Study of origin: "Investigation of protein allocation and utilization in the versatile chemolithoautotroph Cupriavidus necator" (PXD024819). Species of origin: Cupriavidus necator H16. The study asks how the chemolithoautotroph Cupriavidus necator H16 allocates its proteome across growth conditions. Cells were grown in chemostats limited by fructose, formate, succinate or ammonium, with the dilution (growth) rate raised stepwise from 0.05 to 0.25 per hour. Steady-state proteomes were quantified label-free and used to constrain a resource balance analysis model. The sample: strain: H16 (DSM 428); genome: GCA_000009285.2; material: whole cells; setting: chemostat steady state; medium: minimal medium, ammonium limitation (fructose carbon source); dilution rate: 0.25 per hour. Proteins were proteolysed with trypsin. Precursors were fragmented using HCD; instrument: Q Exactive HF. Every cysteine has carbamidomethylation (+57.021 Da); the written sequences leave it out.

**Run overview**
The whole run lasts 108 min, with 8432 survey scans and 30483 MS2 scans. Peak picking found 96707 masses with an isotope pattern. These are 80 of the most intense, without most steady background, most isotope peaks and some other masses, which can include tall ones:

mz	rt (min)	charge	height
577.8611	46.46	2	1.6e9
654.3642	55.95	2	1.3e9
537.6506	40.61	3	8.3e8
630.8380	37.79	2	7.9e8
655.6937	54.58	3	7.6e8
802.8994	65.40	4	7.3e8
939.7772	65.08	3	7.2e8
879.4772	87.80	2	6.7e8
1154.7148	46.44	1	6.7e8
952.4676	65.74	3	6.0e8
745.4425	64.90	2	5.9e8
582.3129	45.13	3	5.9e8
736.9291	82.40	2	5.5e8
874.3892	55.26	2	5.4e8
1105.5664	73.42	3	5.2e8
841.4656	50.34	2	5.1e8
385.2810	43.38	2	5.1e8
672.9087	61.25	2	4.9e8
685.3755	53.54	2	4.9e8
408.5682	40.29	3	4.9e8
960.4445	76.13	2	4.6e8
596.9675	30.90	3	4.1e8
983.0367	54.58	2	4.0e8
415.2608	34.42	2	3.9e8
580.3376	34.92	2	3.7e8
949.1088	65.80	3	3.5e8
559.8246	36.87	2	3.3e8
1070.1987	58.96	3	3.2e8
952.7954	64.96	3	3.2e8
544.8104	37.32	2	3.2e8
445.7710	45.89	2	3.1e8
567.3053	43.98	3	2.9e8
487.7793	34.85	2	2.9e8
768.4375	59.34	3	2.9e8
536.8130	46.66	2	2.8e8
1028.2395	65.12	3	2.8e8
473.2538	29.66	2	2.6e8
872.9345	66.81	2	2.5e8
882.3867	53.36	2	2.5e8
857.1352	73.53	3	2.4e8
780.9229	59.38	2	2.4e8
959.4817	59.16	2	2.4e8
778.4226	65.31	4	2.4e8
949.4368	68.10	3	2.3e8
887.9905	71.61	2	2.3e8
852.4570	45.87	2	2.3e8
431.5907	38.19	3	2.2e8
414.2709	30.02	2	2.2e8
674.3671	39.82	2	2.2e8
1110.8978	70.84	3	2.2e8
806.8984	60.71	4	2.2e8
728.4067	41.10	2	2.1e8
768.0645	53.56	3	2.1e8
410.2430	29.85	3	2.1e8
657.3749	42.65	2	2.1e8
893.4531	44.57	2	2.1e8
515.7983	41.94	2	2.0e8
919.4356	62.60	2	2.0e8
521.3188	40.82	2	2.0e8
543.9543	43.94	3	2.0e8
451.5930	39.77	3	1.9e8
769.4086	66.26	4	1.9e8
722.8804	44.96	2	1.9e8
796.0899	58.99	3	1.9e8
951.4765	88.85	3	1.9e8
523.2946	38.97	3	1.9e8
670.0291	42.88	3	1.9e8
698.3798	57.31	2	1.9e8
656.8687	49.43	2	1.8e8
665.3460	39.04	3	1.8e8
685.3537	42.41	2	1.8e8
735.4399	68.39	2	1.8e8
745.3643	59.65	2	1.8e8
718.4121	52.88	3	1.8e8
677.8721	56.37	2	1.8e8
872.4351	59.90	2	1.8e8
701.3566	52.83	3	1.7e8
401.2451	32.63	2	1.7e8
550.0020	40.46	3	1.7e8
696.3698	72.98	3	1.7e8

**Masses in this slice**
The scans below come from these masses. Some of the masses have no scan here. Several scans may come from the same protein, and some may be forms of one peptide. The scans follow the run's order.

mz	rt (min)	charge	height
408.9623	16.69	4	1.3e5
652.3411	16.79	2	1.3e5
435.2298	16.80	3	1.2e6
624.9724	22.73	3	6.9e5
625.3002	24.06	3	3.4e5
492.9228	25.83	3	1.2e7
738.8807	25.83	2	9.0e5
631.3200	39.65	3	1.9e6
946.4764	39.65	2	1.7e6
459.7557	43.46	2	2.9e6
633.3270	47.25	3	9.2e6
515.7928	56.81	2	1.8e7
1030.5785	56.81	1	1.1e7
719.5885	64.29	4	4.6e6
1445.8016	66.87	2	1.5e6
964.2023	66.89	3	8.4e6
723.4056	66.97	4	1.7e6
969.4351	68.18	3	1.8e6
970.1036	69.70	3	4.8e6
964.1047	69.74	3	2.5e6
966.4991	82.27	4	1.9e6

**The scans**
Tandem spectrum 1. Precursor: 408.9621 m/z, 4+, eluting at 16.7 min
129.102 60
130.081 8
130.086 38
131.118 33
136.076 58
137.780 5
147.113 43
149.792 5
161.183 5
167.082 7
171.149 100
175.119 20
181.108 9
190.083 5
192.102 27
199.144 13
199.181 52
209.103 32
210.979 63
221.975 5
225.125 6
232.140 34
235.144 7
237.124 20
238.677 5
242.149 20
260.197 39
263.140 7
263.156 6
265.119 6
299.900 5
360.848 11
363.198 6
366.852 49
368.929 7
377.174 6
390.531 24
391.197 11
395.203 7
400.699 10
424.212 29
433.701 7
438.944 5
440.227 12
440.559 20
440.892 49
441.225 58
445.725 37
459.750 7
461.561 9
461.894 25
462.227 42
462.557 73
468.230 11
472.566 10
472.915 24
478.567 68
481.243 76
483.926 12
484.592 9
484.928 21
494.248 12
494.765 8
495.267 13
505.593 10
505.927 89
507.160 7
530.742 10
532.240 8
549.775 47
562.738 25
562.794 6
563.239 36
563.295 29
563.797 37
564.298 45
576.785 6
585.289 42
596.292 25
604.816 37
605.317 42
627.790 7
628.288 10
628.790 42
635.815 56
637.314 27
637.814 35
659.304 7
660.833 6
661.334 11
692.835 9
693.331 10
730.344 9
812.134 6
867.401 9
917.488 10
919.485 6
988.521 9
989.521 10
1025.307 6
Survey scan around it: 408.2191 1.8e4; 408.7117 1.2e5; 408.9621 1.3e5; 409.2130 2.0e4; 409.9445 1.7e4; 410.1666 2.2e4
What it could be:
* VVYTAHATATGGRDGR with an M+1 precursor: very strong
Protein: Organic hydroperoxide resistance protein (ohr, Q0K4W6)
Assigned peaks: 136.076 (imm Y) | 171.149 (a2) | 175.119 (y1) | 199.144 (b2) | 232.140 (y2) | 366.852 (y11+++) | 390.531 (y12+++) | 395.203 (y8++) | 424.212 (y13+++) | 445.725 (y9++) | 478.567 (y14+++) | 481.243 (y10++) | 549.775 (y11++) | 585.289 (y12++) | 635.815 (y13++)

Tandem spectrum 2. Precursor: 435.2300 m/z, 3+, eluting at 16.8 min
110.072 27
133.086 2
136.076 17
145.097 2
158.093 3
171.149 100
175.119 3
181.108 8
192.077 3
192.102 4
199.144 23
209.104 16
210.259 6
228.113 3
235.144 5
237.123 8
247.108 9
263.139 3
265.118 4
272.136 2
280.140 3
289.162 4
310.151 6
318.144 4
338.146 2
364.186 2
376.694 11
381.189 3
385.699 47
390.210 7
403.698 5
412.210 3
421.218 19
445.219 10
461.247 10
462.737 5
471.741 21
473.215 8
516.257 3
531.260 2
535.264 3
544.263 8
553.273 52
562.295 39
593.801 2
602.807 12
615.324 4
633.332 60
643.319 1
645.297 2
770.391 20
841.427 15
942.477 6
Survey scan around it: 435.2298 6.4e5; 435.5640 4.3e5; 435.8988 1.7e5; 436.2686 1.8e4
What it could be:
* VVYTAHATATGGR: very strong
Protein: Organic hydroperoxide resistance protein (ohr, Q0K4W6)
Assigned peaks: 110.072 (imm H) | 136.076 (imm Y) | 158.093 (y1-NH3) | 171.149 (a2) | 175.119 (y1) | 181.108 (int AH-CO) | 199.144 (b2) | 209.104 (int AH) | 235.144 (int VY-CO) | 237.123 (int YT-CO) | 247.108 (int YT-H2O) | 263.139 (int VY) | 265.118 (int YT) | 272.136 (y3-NH3) | 280.140 (int AHA) | 289.162 (y3) | 310.151 (int TAH) | 364.186 (int VYT) | 376.694 (y8-H2O++) | 381.189 (int TAHA) | 385.699 (y8++) | 390.210 (y4) | 412.210 (y9-H2O++) | 421.218 (y9++) | 461.247 (y5) | 462.737 (y10-H2O++) | 471.741 (y10++) | 473.215 (int YTAH) | 544.263 (y11-H2O++) | 553.273 (y11++) | 562.295 (y6) | 593.801 (y12-H2O++) | 602.807 (y12++) | 615.324 (y7-H2O) | 633.332 (y7) | 770.391 (y8) | 841.427 (y9) | 942.477 (y10)

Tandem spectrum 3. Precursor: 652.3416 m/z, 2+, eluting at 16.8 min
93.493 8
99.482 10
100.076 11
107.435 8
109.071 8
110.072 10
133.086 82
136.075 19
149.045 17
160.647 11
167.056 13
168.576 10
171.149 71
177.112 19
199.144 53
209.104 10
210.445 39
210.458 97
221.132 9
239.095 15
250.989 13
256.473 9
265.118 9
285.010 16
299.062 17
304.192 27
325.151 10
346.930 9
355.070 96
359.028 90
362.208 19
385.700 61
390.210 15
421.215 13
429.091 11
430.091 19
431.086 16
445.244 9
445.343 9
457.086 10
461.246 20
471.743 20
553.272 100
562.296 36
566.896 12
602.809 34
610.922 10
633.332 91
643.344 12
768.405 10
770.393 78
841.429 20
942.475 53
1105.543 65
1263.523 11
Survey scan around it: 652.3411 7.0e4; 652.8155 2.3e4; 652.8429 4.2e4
Same neutral mass as scan 2, at another charge and at about the same time. Recurring here: scan 2's y8, y8++, y9, y9++, y10, y10++, y11++ and y12++.
What it could be:
* VVYTAHATATGGR: very strong
Protein: Organic hydroperoxide resistance protein (ohr, Q0K4W6)
Assigned peaks: 110.072 (imm H) | 136.075 (imm Y) | 171.149 (a2) | 199.144 (b2) | 209.104 (int AH) | 265.118 (int YT) | 362.208 (b3) | 385.700 (y8++) | 390.210 (y4) | 421.215 (y9++) | 445.244 (b4-H2O) | 461.246 (y5) | 471.743 (y10++) | 553.272 (y11++) | 562.296 (y6) | 602.809 (y12++) | 633.332 (y7) | 643.344 (precursor-H2O++) | 770.393 (y8) | 841.429 (y9) | 942.475 (y10) | 1105.543 (y11)

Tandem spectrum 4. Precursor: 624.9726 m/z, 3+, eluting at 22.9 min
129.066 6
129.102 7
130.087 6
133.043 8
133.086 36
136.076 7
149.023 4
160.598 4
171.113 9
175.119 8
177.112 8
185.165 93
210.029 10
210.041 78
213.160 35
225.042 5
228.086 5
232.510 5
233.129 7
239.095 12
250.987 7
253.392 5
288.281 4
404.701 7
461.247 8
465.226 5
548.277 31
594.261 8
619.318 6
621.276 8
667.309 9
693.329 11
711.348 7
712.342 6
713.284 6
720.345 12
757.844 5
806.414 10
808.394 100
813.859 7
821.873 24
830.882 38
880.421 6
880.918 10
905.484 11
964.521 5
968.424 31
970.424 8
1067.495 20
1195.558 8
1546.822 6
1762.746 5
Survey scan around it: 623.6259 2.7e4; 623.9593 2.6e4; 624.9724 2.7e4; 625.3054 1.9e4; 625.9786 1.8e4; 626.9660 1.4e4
What it could be:
* LVEQAHQVCPYSNATR: very strong
Protein: Organic hydroperoxide resistance protein (ohr, Q0K4W6)
Assigned peaks: 133.043 (imm C(cam)) | 136.076 (imm Y) | 175.119 (y1) | 185.165 (a2) | 213.160 (b2) | 404.701 (y7++) | 461.247 (y4) | 548.277 (y5) | 693.329 (y6-H2O) | 711.348 (y6) | 757.844 (y13-NH3++) | 806.414 (b7) | 808.394 (y7) | 821.873 (y14-H2O++) | 830.882 (y14++) | 880.421 (y15++) | 880.918 (y15++ M+1) | 905.484 (b8) | 968.424 (y8) | 1067.495 (y9) | 1195.558 (y10)

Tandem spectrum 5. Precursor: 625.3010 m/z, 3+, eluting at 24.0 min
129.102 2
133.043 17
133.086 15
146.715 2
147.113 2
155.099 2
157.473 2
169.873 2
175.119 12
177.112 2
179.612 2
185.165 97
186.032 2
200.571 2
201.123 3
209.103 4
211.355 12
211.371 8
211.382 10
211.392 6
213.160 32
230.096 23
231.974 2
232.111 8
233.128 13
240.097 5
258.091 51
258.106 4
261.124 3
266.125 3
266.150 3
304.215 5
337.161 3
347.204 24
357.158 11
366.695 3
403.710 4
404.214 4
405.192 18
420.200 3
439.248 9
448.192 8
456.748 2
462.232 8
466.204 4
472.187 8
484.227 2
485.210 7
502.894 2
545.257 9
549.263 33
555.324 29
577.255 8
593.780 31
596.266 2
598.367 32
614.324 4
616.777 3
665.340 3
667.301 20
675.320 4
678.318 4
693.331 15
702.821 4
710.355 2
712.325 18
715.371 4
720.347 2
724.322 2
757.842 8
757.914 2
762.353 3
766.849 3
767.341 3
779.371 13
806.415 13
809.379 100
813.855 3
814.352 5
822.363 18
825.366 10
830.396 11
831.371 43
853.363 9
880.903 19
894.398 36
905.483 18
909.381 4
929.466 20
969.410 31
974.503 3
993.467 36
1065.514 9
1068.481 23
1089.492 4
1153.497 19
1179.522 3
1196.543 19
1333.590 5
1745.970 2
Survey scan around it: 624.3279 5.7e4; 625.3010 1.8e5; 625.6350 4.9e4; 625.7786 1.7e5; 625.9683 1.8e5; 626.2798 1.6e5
Against scan 4, the neutral mass is about 0.99 Da heavier. The peaks in common include scan 4's b2, b7, b8 and y1. Shifted by that mass, divided by the ion's charge: scan 4's y4 to 462.232, y5 to 549.263, y6 to 712.325, y7 to 809.379, y7++ to 405.192.
What it could be:
* LVEQAHQVCPYSN[+0.9840]ATR: very strong
Protein: Organic hydroperoxide resistance protein (ohr, Q0K4W6)
Assigned peaks: 133.043 (imm C(cam)) | 175.119 (y1) | 185.165 (a2) | 209.103 (int AH) | 213.160 (b2) | 230.096 (int CP-CO) | 233.128 (int PY-CO) | 258.091 (int CP) | 261.124 (int PY) | 266.125 (int HQ) | 337.161 (int QAH) | 347.204 (y3) | 357.158 (int VCP) | 403.710 (b7++) | 405.192 (y7++) | 462.232 (y4) | 466.204 (int EQAH) | 485.210 (y8++) | 549.263 (y5) | 667.301 (y11++) | 702.821 (y12++) | 712.325 (y6) | 757.842 (y13-H2O++) | 766.849 (y13++) | 806.415 (b7) | 809.379 (y7) | 822.363 (y14-H2O++) | 831.371 (y14++) | 880.903 (y15++) | 905.483 (b8) | 969.410 (y8) | 1065.514 (b9) | 1068.481 (y9) | 1196.543 (y10) | 1333.590 (y11)

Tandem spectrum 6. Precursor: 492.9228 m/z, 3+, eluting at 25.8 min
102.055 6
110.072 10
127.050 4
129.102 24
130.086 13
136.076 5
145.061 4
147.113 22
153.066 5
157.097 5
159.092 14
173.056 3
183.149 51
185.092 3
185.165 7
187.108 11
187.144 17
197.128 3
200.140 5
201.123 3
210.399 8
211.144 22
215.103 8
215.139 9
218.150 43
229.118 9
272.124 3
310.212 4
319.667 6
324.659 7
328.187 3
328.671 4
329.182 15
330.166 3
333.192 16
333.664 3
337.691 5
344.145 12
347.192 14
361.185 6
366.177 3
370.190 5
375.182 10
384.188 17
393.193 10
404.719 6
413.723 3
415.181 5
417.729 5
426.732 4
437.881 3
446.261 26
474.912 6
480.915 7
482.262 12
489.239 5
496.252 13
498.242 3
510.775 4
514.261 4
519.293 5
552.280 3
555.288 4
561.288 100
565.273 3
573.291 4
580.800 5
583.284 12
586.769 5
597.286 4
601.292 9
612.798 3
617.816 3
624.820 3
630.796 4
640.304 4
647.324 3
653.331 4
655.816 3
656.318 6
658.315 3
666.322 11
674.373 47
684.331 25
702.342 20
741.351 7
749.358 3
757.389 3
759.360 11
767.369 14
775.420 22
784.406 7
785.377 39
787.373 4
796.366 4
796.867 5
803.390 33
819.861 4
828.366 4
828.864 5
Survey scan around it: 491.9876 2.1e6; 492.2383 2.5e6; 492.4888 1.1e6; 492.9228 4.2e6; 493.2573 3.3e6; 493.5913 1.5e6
What it could be:
* ELRDSTTIDVEAK: very strong
Protein: Sec-independent protein translocase protein TatA (tatA, Q0K698)
Assigned peaks: 102.055 (a1) | 129.102 (y1-H2O) | 130.086 (y1-NH3) | 147.113 (y1) | 187.108 (int DV-CO) | 200.140 (y2-H2O) | 201.123 (y2-NH3) | 215.103 (int DV) | 215.139 (a2) | 218.150 (y2) | 229.118 (int ID) | 328.187 (int IDV) | 329.182 (y3-H2O) | 330.166 (y3-NH3) | 337.691 (y6++) | 344.145 (int DVE) | 347.192 (y3) | 393.193 (b7-H2O++) | 415.181 (int DVEA) | 446.261 (y4) | 496.252 (b4-H2O) | 514.261 (b4) | 561.288 (y5) | 583.284 (b5-H2O) | 601.292 (b5) | 617.816 (y11++) | 674.373 (y6) | 684.331 (b6-H2O) | 702.342 (b6) | 775.420 (y7) | 785.377 (b7-H2O) | 803.390 (b7)

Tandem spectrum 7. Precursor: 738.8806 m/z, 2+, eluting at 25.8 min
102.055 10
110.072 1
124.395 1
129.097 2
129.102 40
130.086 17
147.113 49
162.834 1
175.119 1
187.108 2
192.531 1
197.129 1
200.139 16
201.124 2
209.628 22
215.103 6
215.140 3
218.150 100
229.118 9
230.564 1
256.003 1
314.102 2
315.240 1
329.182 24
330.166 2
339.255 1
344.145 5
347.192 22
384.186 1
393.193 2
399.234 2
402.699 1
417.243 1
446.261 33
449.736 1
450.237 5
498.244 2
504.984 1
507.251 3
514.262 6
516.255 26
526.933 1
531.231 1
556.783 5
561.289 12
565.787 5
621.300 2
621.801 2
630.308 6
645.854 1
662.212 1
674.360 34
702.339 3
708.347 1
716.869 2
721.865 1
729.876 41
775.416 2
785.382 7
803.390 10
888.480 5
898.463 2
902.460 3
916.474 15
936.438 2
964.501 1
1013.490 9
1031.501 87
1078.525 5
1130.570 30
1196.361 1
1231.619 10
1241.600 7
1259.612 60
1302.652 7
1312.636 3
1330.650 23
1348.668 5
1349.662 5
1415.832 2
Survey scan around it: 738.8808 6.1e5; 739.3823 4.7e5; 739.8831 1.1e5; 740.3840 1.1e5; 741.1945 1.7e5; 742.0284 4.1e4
Same neutral mass as scan 6, at another charge and at about the same time. Recurring here: scan 6's b6, b7, y1, y2, y3, y4, y5 and y7.
What it could be:
* ELRDSTTIDVEAK: very strong
Protein: Sec-independent protein translocase protein TatA (tatA, Q0K698)
Assigned peaks: 102.055 (a1) | 129.102 (y1-H2O) | 130.086 (y1-NH3) | 147.113 (y1) | 187.108 (int DV-CO) | 200.139 (y2-H2O) | 201.124 (y2-NH3) | 215.103 (int DV) | 215.140 (a2) | 218.150 (y2) | 229.118 (int ID) | 329.182 (y3-H2O) | 330.166 (y3-NH3) | 344.145 (int DVE) | 347.192 (y3) | 393.193 (b7-H2O++) | 399.234 (b3) | 446.261 (y4) | 449.736 (b8-H2O++) | 507.251 (b9-H2O++) | 514.262 (b4) | 516.255 (b9++) | 556.783 (b10-H2O++) | 561.289 (y5) | 565.787 (b10++) | 621.300 (b11-H2O++) | 621.801 (b11-NH3++) | 630.308 (b11++) | 702.339 (b6) | 729.876 (precursor-H2O++) | 775.416 (y7) | 785.382 (b7-H2O) | 803.390 (b7) | 888.480 (a8) | 898.463 (b8-H2O) | 916.474 (b8) | 1013.490 (b9-H2O) | 1031.501 (b9) | 1078.525 (y10) | 1130.570 (b10) | 1231.619 (a11) | 1241.600 (b11-H2O) | 1259.612 (b11) | 1302.652 (a12) | 1312.636 (b12-H2O) | 1330.650 (b12)

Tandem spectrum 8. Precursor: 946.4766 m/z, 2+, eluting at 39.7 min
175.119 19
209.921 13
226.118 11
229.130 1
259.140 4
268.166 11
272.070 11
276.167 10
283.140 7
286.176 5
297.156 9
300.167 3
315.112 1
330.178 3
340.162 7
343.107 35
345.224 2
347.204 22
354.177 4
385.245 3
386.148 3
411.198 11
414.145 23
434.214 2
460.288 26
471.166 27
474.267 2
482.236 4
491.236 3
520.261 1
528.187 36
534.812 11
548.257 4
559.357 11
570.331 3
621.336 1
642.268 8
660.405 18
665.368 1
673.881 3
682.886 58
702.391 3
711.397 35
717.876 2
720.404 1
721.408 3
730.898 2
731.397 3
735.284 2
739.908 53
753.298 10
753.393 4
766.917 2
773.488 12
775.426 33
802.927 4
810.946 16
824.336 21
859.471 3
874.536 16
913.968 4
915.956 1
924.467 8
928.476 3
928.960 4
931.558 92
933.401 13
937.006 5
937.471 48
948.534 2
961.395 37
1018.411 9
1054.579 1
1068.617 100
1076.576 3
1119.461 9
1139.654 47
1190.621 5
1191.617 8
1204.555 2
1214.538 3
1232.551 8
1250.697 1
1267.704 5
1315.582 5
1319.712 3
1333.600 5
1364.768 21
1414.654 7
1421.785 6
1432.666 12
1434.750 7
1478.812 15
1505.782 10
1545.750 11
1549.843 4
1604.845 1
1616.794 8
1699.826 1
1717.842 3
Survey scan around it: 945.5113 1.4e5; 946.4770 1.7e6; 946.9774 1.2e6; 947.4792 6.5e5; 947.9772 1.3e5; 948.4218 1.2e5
What it could be:
* CQ[-17.0265]AAGGPQAHGTLTVLATR: strong
Protein: Uncharacterized protein (H16_A0960, Q0KD17)
Assigned peaks: 175.119 (y1) | 226.118 (int PQ) | 259.140 (y2-NH3) | 268.166 (int LAT-H2O) | 272.070 (b2) | 276.167 (y2) | 283.140 (int GPQ) | 286.176 (int LAT) | 297.156 (int PQA) | 315.112 (a3) | 330.178 (y3-NH3) | 340.162 (int GGPQ) | 343.107 (b3) | 347.204 (y3) | 354.177 (int GPQA) | 385.245 (int TVLA) | 386.148 (a4) | 414.145 (b4) | 434.214 (int PQAH) | 460.288 (y4) | 471.166 (b5) | 491.236 (int PQAHG) | 528.187 (b6) | 534.812 (y10++) | 559.357 (y5) | 570.331 (y11++) | 660.405 (y6) | 673.881 (y13-H2O++) | 682.886 (y13++) | 702.391 (y14-H2O++) | 711.397 (y14++) | 730.898 (y15-H2O++) | 731.397 (y15-NH3++) | 735.284 (b8-H2O) | 739.908 (y15++) | 753.298 (b8) | 766.917 (y16-NH3++) | 773.488 (y7) | 775.426 (y16++) | 810.946 (y17++) | 824.336 (b9) | 874.536 (y8) | 931.558 (y9) | 933.401 (a10) | 937.471 (precursor-H2O++) | 961.395 (b10) | 1018.411 (b11) | 1068.617 (y10) | 1119.461 (b12) | 1139.654 (y11) | 1204.555 (a13) | 1214.538 (b13-H2O) | 1232.551 (b13) | 1250.697 (y12-NH3) | 1267.704 (y12) | 1315.582 (b14-H2O) | 1333.600 (b14) | 1364.768 (y13) | 1414.654 (b15-H2O) | 1421.785 (y14) | 1432.666 (b15) | 1478.812 (y15) | 1545.750 (b16) | 1549.843 (y16) | 1616.794 (b17) | 1699.826 (b18-H2O) | 1717.842 (b18)

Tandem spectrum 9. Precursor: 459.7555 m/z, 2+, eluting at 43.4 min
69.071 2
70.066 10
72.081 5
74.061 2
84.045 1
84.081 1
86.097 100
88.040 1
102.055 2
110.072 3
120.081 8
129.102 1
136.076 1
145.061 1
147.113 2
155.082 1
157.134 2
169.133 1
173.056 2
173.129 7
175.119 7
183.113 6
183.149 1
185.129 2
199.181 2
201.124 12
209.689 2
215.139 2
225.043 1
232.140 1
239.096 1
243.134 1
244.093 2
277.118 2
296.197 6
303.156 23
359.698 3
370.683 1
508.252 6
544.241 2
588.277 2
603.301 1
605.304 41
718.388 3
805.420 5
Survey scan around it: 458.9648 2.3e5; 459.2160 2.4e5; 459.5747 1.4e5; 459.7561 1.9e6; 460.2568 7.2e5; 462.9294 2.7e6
What it could be:
* ISLPGFER: very strong
Protein: Organic hydroperoxide resistance protein (ohr, Q0K4W6)
Assigned peaks: 70.066 (imm P) | 84.045 (imm E-H2O) | 86.097 (imm L/I) | 102.055 (imm E) | 120.081 (imm F) | 155.082 (int PG) | 173.129 (a2) | 175.119 (y1) | 183.113 (b2-H2O) | 201.124 (b2) | 277.118 (int FE) | 296.197 (b3-H2O) | 303.156 (y5++) | 359.698 (y6++) | 508.252 (y4) | 588.277 (y5-NH3) | 605.304 (y5) | 718.388 (y6) | 805.420 (y7)

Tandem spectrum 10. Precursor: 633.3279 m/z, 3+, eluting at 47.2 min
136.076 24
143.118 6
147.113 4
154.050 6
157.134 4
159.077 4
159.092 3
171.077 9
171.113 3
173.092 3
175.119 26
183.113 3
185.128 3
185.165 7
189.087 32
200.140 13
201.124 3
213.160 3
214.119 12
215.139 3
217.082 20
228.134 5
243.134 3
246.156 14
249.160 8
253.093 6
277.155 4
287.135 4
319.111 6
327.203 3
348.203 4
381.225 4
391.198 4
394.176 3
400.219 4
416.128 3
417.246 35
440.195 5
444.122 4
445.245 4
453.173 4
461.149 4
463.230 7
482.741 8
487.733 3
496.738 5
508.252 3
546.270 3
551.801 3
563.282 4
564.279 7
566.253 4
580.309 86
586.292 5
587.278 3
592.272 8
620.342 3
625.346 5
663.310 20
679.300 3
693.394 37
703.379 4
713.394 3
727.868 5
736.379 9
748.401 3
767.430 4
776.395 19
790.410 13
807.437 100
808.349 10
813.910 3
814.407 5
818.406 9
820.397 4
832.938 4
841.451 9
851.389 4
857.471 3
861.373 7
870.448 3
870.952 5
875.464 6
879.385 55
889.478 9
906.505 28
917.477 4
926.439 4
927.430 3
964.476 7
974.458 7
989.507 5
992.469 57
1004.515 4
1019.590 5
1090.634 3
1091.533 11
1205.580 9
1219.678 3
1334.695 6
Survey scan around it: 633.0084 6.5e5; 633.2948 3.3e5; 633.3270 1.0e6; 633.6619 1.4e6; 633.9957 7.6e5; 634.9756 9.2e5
What it could be:
* SEPLHDEALVNLYLER: very strong
Protein: Uncharacterized protein (H16_A0960, Q0KD17)
Assigned peaks: 136.076 (imm Y) | 157.134 (int AL-CO) | 175.119 (y1) | 185.128 (int AL) | 185.165 (int LV-CO) | 189.087 (a2) | 200.140 (int NL-CO) | 213.160 (int LV) | 214.119 (int VN) | 215.139 (int LE-CO) | 217.082 (b2) | 228.134 (int NL) | 243.134 (int LE) | 249.160 (int LY-CO) | 253.093 (int HD) | 277.155 (int LY) | 287.135 (y2-NH3) | 327.203 (int LVN) | 348.203 (int PLH) | 391.198 (int NLY) | 400.219 (y3-NH3) | 417.246 (y3) | 440.195 (b8++) | 445.245 (y7-NH3++) | 453.173 (int HDEA) | 463.230 (int PLHD) | 487.733 (b9-H2O++) | 496.738 (b9++) | 546.270 (b10++) | 563.282 (y4-NH3) | 564.279 (b5) | 580.309 (y4) | 592.272 (int PLHDE) | 663.310 (int PLHDEA) | 679.300 (b6) | 693.394 (y5) | 727.868 (y12-NH3++) | 736.379 (y12++) | 790.410 (y6-NH3) | 807.437 (y6) | 808.349 (b7) | 832.938 (y14-NH3++) | 841.451 (y14++) | 851.389 (a8) | 861.373 (b8-H2O) | 879.385 (b8) | 889.478 (y7-NH3) | 906.505 (y7) | 964.476 (a9) | 974.458 (b9-H2O) | 992.469 (b9) | 1019.590 (y8) | 1090.634 (y9) | 1091.533 (b10) | 1205.580 (b11) | 1219.678 (y10) | 1334.695 (y11)

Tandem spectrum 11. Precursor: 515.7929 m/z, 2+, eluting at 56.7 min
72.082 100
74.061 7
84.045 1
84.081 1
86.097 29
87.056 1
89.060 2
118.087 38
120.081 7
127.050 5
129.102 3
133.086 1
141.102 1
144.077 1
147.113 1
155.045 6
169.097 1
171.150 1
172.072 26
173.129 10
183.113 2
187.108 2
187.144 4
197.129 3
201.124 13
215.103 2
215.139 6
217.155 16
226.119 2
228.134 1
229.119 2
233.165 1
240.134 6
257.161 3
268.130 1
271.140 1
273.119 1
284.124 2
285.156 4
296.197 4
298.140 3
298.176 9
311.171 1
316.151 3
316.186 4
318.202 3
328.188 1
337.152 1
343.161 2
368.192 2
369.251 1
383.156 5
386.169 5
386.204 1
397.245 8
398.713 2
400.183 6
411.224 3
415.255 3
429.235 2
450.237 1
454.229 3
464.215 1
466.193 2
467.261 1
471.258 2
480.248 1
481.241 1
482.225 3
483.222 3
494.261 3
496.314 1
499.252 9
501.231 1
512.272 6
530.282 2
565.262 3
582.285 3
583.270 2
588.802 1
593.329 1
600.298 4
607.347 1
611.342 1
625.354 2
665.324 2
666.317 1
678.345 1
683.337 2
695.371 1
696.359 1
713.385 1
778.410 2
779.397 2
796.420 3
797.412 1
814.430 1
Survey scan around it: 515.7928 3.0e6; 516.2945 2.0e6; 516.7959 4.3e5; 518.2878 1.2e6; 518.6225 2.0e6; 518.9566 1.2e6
What it could be:
* GNIDVTLTVV: very strong
Protein: Organic hydroperoxide resistance protein (ohr, Q0K4W6)
Assigned peaks: 72.082 (imm V) | 74.061 (imm T) | 86.097 (imm L/I) | 87.056 (imm N) | 118.087 (y1) | 144.077 (a2) | 155.045 (b2-NH3) | 172.072 (b2) | 173.129 (int VT-CO) | 183.113 (int VT-H2O) | 187.108 (int DV-CO) | 187.144 (int TL-CO) | 197.129 (int TL-H2O) | 201.124 (int VT) | 215.103 (int DV) | 215.139 (int TL) | 217.155 (y2) | 228.134 (int NI) | 229.119 (int ID) | 257.161 (a3) | 268.130 (b3-NH3) | 285.156 (b3) | 298.140 (int DVT-H2O) | 298.176 (int TLT-H2O) | 316.151 (int DVT) | 316.186 (int TLT) | 318.202 (y3) | 328.188 (int IDV) | 343.161 (int NID) | 383.156 (b4-NH3) | 400.183 (b4) | 415.255 (int VTLT) | 429.235 (int IDVT) | 471.258 (a5) | 481.241 (b5-H2O) | 482.225 (b5-NH3) | 499.252 (b5) | 582.285 (b6-H2O) | 583.270 (b6-NH3) | 600.298 (b6) | 695.371 (b7-H2O) | 696.359 (b7-NH3) | 713.385 (b7) | 796.420 (b8-H2O) | 797.412 (b8-NH3) | 814.430 (b8)

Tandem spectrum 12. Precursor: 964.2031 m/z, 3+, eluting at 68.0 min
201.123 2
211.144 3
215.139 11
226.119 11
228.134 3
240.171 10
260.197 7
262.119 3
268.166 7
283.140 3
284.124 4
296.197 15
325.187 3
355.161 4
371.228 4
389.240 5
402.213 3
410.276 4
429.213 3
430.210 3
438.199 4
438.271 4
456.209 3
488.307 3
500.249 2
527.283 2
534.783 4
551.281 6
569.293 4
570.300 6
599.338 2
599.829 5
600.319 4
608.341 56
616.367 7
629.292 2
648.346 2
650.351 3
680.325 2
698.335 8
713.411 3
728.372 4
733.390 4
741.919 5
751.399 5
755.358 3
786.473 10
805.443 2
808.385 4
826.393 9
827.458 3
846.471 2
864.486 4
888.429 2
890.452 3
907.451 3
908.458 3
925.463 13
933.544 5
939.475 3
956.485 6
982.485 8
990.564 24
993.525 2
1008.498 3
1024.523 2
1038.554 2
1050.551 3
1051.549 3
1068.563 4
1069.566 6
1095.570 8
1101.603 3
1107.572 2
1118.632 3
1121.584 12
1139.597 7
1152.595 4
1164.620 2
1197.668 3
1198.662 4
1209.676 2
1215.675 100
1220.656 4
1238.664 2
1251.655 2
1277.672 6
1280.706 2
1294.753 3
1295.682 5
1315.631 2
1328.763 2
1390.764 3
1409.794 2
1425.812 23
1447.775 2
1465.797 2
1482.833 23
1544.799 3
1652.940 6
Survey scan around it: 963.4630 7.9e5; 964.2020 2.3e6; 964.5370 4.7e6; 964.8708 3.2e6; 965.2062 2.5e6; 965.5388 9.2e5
What it could be:
* ITVPADATIEGAVGIGPIPQGFGIQVELK: very strong
Protein: Organic hydroperoxide resistance protein (ohr, Q0K4W6)
Assigned peaks: 201.123 (int TV) | 211.144 (int PI) | 215.139 (b2) | 226.119 (int PQ) | 228.134 (int QV) | 260.197 (y2) | 262.119 (int GFG) | 268.166 (int VPA) | 283.140 (int PQG) | 284.124 (int PAD) | 296.197 (b3-H2O) | 325.187 (int GIGP) | 355.161 (int PADA) | 371.228 (y3-H2O) | 389.240 (y3) | 430.210 (int PQGF) | 456.209 (int PADAT) | 488.307 (y4) | 569.293 (int PADATI) | 599.338 (y5-NH3) | 599.829 (y11-NH3++) | 600.319 (int PQGFGI) | 608.341 (y11++) | 616.367 (y5) | 650.351 (b7-H2O) | 713.411 (y13++) | 741.919 (y14++) | 751.399 (b8-H2O) | 786.473 (y7) | 864.486 (b9-H2O) | 933.544 (y8) | 990.564 (y9) | 993.525 (b10-H2O) | 1050.551 (b11-H2O) | 1051.549 (b11-H2O M+1) | 1068.563 (b11) | 1101.603 (y10-NH3) | 1121.584 (b12-H2O) | 1139.597 (b12) | 1197.668 (y11-H2O) | 1198.662 (y11-H2O M+1) | 1215.675 (y11) | 1220.656 (b13-H2O) | 1238.664 (b13) | 1277.672 (b14-H2O) | 1295.682 (b14) | 1328.763 (y12) | 1390.764 (b15-H2O) | 1425.812 (y13) | 1447.775 (b16-H2O) | 1465.797 (b16) | 1482.833 (y14) | 1652.940 (y16)

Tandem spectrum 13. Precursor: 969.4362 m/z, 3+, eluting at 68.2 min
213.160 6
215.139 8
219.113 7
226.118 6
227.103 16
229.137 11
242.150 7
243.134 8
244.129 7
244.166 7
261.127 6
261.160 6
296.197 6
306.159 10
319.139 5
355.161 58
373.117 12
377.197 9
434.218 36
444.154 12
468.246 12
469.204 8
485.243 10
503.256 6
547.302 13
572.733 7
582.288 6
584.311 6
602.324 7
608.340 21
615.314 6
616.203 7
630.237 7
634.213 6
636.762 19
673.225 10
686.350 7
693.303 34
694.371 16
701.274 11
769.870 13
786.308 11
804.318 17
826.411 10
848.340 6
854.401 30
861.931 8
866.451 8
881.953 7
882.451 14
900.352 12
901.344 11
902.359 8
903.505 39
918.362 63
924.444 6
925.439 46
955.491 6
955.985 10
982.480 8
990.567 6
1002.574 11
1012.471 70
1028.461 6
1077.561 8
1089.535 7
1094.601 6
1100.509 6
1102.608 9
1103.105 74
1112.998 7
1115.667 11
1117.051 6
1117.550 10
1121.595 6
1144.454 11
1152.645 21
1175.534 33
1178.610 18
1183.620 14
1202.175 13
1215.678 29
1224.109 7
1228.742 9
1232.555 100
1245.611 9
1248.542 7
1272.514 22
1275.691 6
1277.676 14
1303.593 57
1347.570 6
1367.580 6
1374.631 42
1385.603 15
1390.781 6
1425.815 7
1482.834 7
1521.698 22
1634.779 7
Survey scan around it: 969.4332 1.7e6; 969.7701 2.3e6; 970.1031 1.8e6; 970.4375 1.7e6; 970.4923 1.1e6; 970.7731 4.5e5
What it could be:
* EM[+15.9949]GGAGN[+0.9840]GLNPEQLFAAGYSACFLGAMR: very strong
Protein: Organic hydroperoxide resistance protein (ohr, Q0K4W6)
Assigned peaks: 219.113 (int FA) | 227.103 (int PE) | 242.150 (int QL) | 261.160 (int LF) | 306.159 (y2) | 355.161 (int PEQ) | 373.117 (b4-H2O) | 377.197 (y3) | 434.218 (y4) | 444.154 (b5-H2O) | 468.246 (int PEQL) | 469.204 (int NPEQ) | 547.302 (y5) | 615.314 (int PEQLF) | 616.203 (b7-H2O) | 634.213 (b7) | 673.225 (b8-H2O) | 686.350 (int PEQLFA) | 694.371 (y6) | 786.308 (b9-H2O) | 804.318 (b9) | 854.401 (y7) | 900.352 (b10-H2O) | 901.344 (b10-NH3) | 918.362 (b10) | 925.439 (y8) | 1012.471 (y9) | 1144.454 (b12) | 1175.534 (y10) | 1232.555 (y11) | 1272.514 (b13) | 1303.593 (y12) | 1367.580 (b14-H2O) | 1374.631 (y13) | 1385.603 (b14) | 1521.698 (y14) | 1634.779 (y15)

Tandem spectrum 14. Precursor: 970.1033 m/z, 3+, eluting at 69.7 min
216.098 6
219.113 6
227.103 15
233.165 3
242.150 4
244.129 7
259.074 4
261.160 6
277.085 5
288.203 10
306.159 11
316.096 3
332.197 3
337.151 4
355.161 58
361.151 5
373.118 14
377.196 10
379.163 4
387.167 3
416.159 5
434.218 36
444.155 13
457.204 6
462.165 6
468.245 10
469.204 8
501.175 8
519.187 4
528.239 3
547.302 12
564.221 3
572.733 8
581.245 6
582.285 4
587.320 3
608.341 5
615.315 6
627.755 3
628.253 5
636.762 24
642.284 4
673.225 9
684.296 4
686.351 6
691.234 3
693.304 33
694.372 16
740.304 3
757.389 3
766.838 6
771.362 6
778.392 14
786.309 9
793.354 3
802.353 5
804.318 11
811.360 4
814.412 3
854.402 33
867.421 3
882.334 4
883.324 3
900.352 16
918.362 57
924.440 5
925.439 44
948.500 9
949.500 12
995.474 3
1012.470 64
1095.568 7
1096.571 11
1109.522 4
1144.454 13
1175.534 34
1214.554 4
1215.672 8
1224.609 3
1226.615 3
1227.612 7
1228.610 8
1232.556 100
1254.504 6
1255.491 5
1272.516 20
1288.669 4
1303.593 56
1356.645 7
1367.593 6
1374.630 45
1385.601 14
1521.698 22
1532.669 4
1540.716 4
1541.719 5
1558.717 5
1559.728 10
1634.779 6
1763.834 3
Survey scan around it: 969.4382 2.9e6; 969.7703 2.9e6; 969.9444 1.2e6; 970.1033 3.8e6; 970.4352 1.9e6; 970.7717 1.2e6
What it could be:
* EM[+15.9949]GGAGN[+0.9840]GLNPEQLFAAGYSACFLGAMR with an M+2 precursor: strong
Protein: Organic hydroperoxide resistance protein (ohr, Q0K4W6)
Assigned peaks: 219.113 (int FA) | 227.103 (int PE) | 233.165 (int LF-CO) | 242.150 (int QL) | 259.074 (b2-H2O) | 261.160 (int LF) | 277.085 (b2) | 306.159 (y2) | 316.096 (b3-H2O) | 332.197 (int LFA) | 337.151 (int PEQ-H2O) | 355.161 (int PEQ) | 373.118 (b4-H2O) | 377.196 (y3) | 379.163 (int AGYS) | 434.218 (y4) | 444.155 (b5-H2O) | 462.165 (b5) | 468.245 (int PEQL) | 469.204 (int NPEQ) | 501.175 (b6-H2O) | 519.187 (b6) | 547.302 (y5) | 615.315 (int PEQLF) | 673.225 (b8-H2O) | 686.351 (int PEQLFA) | 691.234 (b8) | 694.372 (y6) | 786.309 (b9-H2O) | 804.318 (b9) | 854.402 (y7) | 900.352 (b10-H2O) | 918.362 (b10) | 925.439 (y8) | 1012.470 (y9) | 1144.454 (b12) | 1175.534 (y10) | 1214.554 (y11-H2O) | 1232.556 (y11) | 1254.504 (b13-H2O) | 1255.491 (b13-NH3) | 1272.516 (b13) | 1303.593 (y12) | 1367.593 (b14-H2O) | 1374.630 (y13) | 1385.601 (b14) | 1521.698 (y14) | 1532.669 (b15) | 1634.779 (y15)

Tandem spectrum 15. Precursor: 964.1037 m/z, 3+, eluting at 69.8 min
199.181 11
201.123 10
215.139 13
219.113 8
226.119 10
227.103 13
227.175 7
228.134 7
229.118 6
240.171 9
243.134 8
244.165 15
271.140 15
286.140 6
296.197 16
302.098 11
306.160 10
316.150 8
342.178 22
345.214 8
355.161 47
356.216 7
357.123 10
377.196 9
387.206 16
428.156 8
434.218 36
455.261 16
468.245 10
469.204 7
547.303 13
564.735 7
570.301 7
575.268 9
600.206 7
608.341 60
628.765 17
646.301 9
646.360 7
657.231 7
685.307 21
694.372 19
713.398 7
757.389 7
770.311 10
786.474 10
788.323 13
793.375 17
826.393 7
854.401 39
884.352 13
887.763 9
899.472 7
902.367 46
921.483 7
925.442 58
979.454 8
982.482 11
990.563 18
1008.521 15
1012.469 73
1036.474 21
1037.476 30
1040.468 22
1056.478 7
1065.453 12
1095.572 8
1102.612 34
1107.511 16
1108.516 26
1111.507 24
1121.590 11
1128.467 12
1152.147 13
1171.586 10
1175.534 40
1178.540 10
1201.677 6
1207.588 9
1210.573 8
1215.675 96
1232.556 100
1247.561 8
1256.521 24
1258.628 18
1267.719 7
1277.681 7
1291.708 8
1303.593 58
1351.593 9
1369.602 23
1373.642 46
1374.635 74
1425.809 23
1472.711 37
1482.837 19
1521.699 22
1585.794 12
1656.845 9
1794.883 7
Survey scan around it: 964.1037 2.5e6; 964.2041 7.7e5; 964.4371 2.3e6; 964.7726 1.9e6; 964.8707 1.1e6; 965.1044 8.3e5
Against scan 13, the neutral mass is about 16.00 Da lighter. Recurring here: scan 13's y7, y8, y9, y10, y11, y12, y13 and y14. Moved by the same mass: that scan's b9 to 788.323, b10 to 902.367, b12 to 1128.467, b13 to 1256.521, b14 to 1369.602.
What it could be:
* EMGGAGN[+0.9840]GLNPEQLFAAGYSACFLGAMR: strong
Protein: Organic hydroperoxide resistance protein (ohr, Q0K4W6)
Assigned peaks: 219.113 (int FA) | 227.103 (int PE) | 228.134 (int LN) | 286.140 (int N[+0.9840]GL) | 306.160 (y2) | 355.161 (int PEQ) | 357.123 (b4-H2O) | 377.196 (y3) | 428.156 (b5-H2O) | 434.218 (y4) | 468.245 (int PEQL) | 469.204 (int NPEQ) | 547.303 (y5) | 600.206 (b7-H2O) | 657.231 (b8-H2O) | 694.372 (y6) | 770.311 (b9-H2O) | 788.323 (b9) | 854.401 (y7) | 884.352 (b10-H2O) | 902.367 (b10) | 925.442 (y8) | 1012.469 (y9) | 1128.467 (b12) | 1175.534 (y10) | 1232.556 (y11) | 1256.521 (b13) | 1303.593 (y12) | 1351.593 (b14-H2O) | 1369.602 (b14) | 1374.635 (y13) | 1521.699 (y14)

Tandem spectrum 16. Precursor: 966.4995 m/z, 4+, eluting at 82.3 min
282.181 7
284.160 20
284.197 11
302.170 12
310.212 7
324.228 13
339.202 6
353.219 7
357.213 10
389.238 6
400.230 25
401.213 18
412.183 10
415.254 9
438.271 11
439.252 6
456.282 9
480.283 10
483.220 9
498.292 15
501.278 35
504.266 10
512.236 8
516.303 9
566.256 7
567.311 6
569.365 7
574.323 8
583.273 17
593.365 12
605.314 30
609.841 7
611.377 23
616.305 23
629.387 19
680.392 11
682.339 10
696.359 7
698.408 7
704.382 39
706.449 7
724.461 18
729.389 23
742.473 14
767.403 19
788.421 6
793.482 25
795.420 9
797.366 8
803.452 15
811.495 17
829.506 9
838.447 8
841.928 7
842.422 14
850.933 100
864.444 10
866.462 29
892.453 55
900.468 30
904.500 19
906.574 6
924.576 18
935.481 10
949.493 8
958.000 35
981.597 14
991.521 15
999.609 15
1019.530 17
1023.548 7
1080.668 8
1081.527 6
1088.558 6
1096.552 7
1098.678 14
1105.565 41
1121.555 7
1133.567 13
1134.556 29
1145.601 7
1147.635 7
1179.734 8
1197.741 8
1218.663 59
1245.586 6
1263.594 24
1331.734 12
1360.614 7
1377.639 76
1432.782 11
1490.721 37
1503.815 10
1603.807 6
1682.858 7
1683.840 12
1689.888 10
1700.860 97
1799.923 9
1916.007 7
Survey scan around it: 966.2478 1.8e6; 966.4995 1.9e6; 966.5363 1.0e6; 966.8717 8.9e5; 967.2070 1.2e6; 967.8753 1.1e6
What it could be:
* LAVPDDALAPLAAWLDANGAPQGEATLLNVYLDTPER with an M+2 precursor: weak
Protein: CYTH domain-containing protein (CNECB9_180007, A0A1K0JGQ7), if the peptide is right
Assigned peaks: 284.197 (b3) | 401.213 (y3) | 682.339 (b7) | 795.420 (b8) | 866.462 (b9) | 949.493 (y17-H2O++) | 1147.635 (b12) | 1218.663 (b13) | 1799.923 (b18-H2O)

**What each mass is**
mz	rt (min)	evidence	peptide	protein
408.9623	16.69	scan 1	VVYTAHATATGGRDGR with an M+1 precursor	ohr
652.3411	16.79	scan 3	VVYTAHATATGGR	ohr
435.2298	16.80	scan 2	VVYTAHATATGGR	ohr
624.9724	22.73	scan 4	LVEQAHQVCPYSNATR	ohr
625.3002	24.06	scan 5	LVEQAHQVCPYSN[+0.9840]ATR	ohr
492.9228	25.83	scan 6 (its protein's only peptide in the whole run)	ELRDSTTIDVEAK	tatA (rests on one peptide)
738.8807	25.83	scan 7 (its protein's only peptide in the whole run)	ELRDSTTIDVEAK	tatA (rests on one peptide)
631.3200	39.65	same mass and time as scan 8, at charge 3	CQ[-17.0265]AAGGPQAHGTLTVLATR	Uncharacterized protein (Q0KD17)
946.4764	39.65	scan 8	CQ[-17.0265]AAGGPQAHGTLTVLATR	Uncharacterized protein (Q0KD17)
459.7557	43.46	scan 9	ISLPGFER	ohr
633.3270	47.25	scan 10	SEPLHDEALVNLYLER	Uncharacterized protein (Q0KD17)
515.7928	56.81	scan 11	GNIDVTLTVV	ohr
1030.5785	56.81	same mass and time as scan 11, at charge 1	GNIDVTLTVV	ohr
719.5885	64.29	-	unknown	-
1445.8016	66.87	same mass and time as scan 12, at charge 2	ITVPADATIEGAVGIGPIPQGFGIQVELK	ohr
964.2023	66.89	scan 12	ITVPADATIEGAVGIGPIPQGFGIQVELK	ohr
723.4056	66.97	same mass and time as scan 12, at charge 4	ITVPADATIEGAVGIGPIPQGFGIQVELK	ohr
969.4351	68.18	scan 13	EM[+15.9949]GGAGN[+0.9840]GLNPEQLFAAGYSACFLGAMR	ohr
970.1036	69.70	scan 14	EM[+15.9949]GGAGN[+0.9840]GLNPEQLFAAGYSACFLGAMR with an M+2 precursor	ohr
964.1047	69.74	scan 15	EMGGAGN[+0.9840]GLNPEQLFAAGYSACFLGAMR	ohr
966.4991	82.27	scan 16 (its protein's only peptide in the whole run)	LAVPDDALAPLAAWLDANGAPQGEATLLNVYLDTPER with an M+2 precursor (uncertain)	CYTH domain-containing protein (A0A1K0JGQ7), if the peptide is right (rests on one peptide)

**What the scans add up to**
- Scans 1, 2, 3, 4, 5, 9, 11, 12, 13, 14 and 15: 7 peptides of Organic hydroperoxide resistance protein (ohr, Q0K4W6). These scans cover residues 6-21, 38-65, 73-109 and 115-140 of its 140 residues.
- Scans 8 and 10: 2 peptides of Uncharacterized protein (H16_A0960, Q0KD17). These scans cover residues 2-17 and 46-64 of its 93 residues.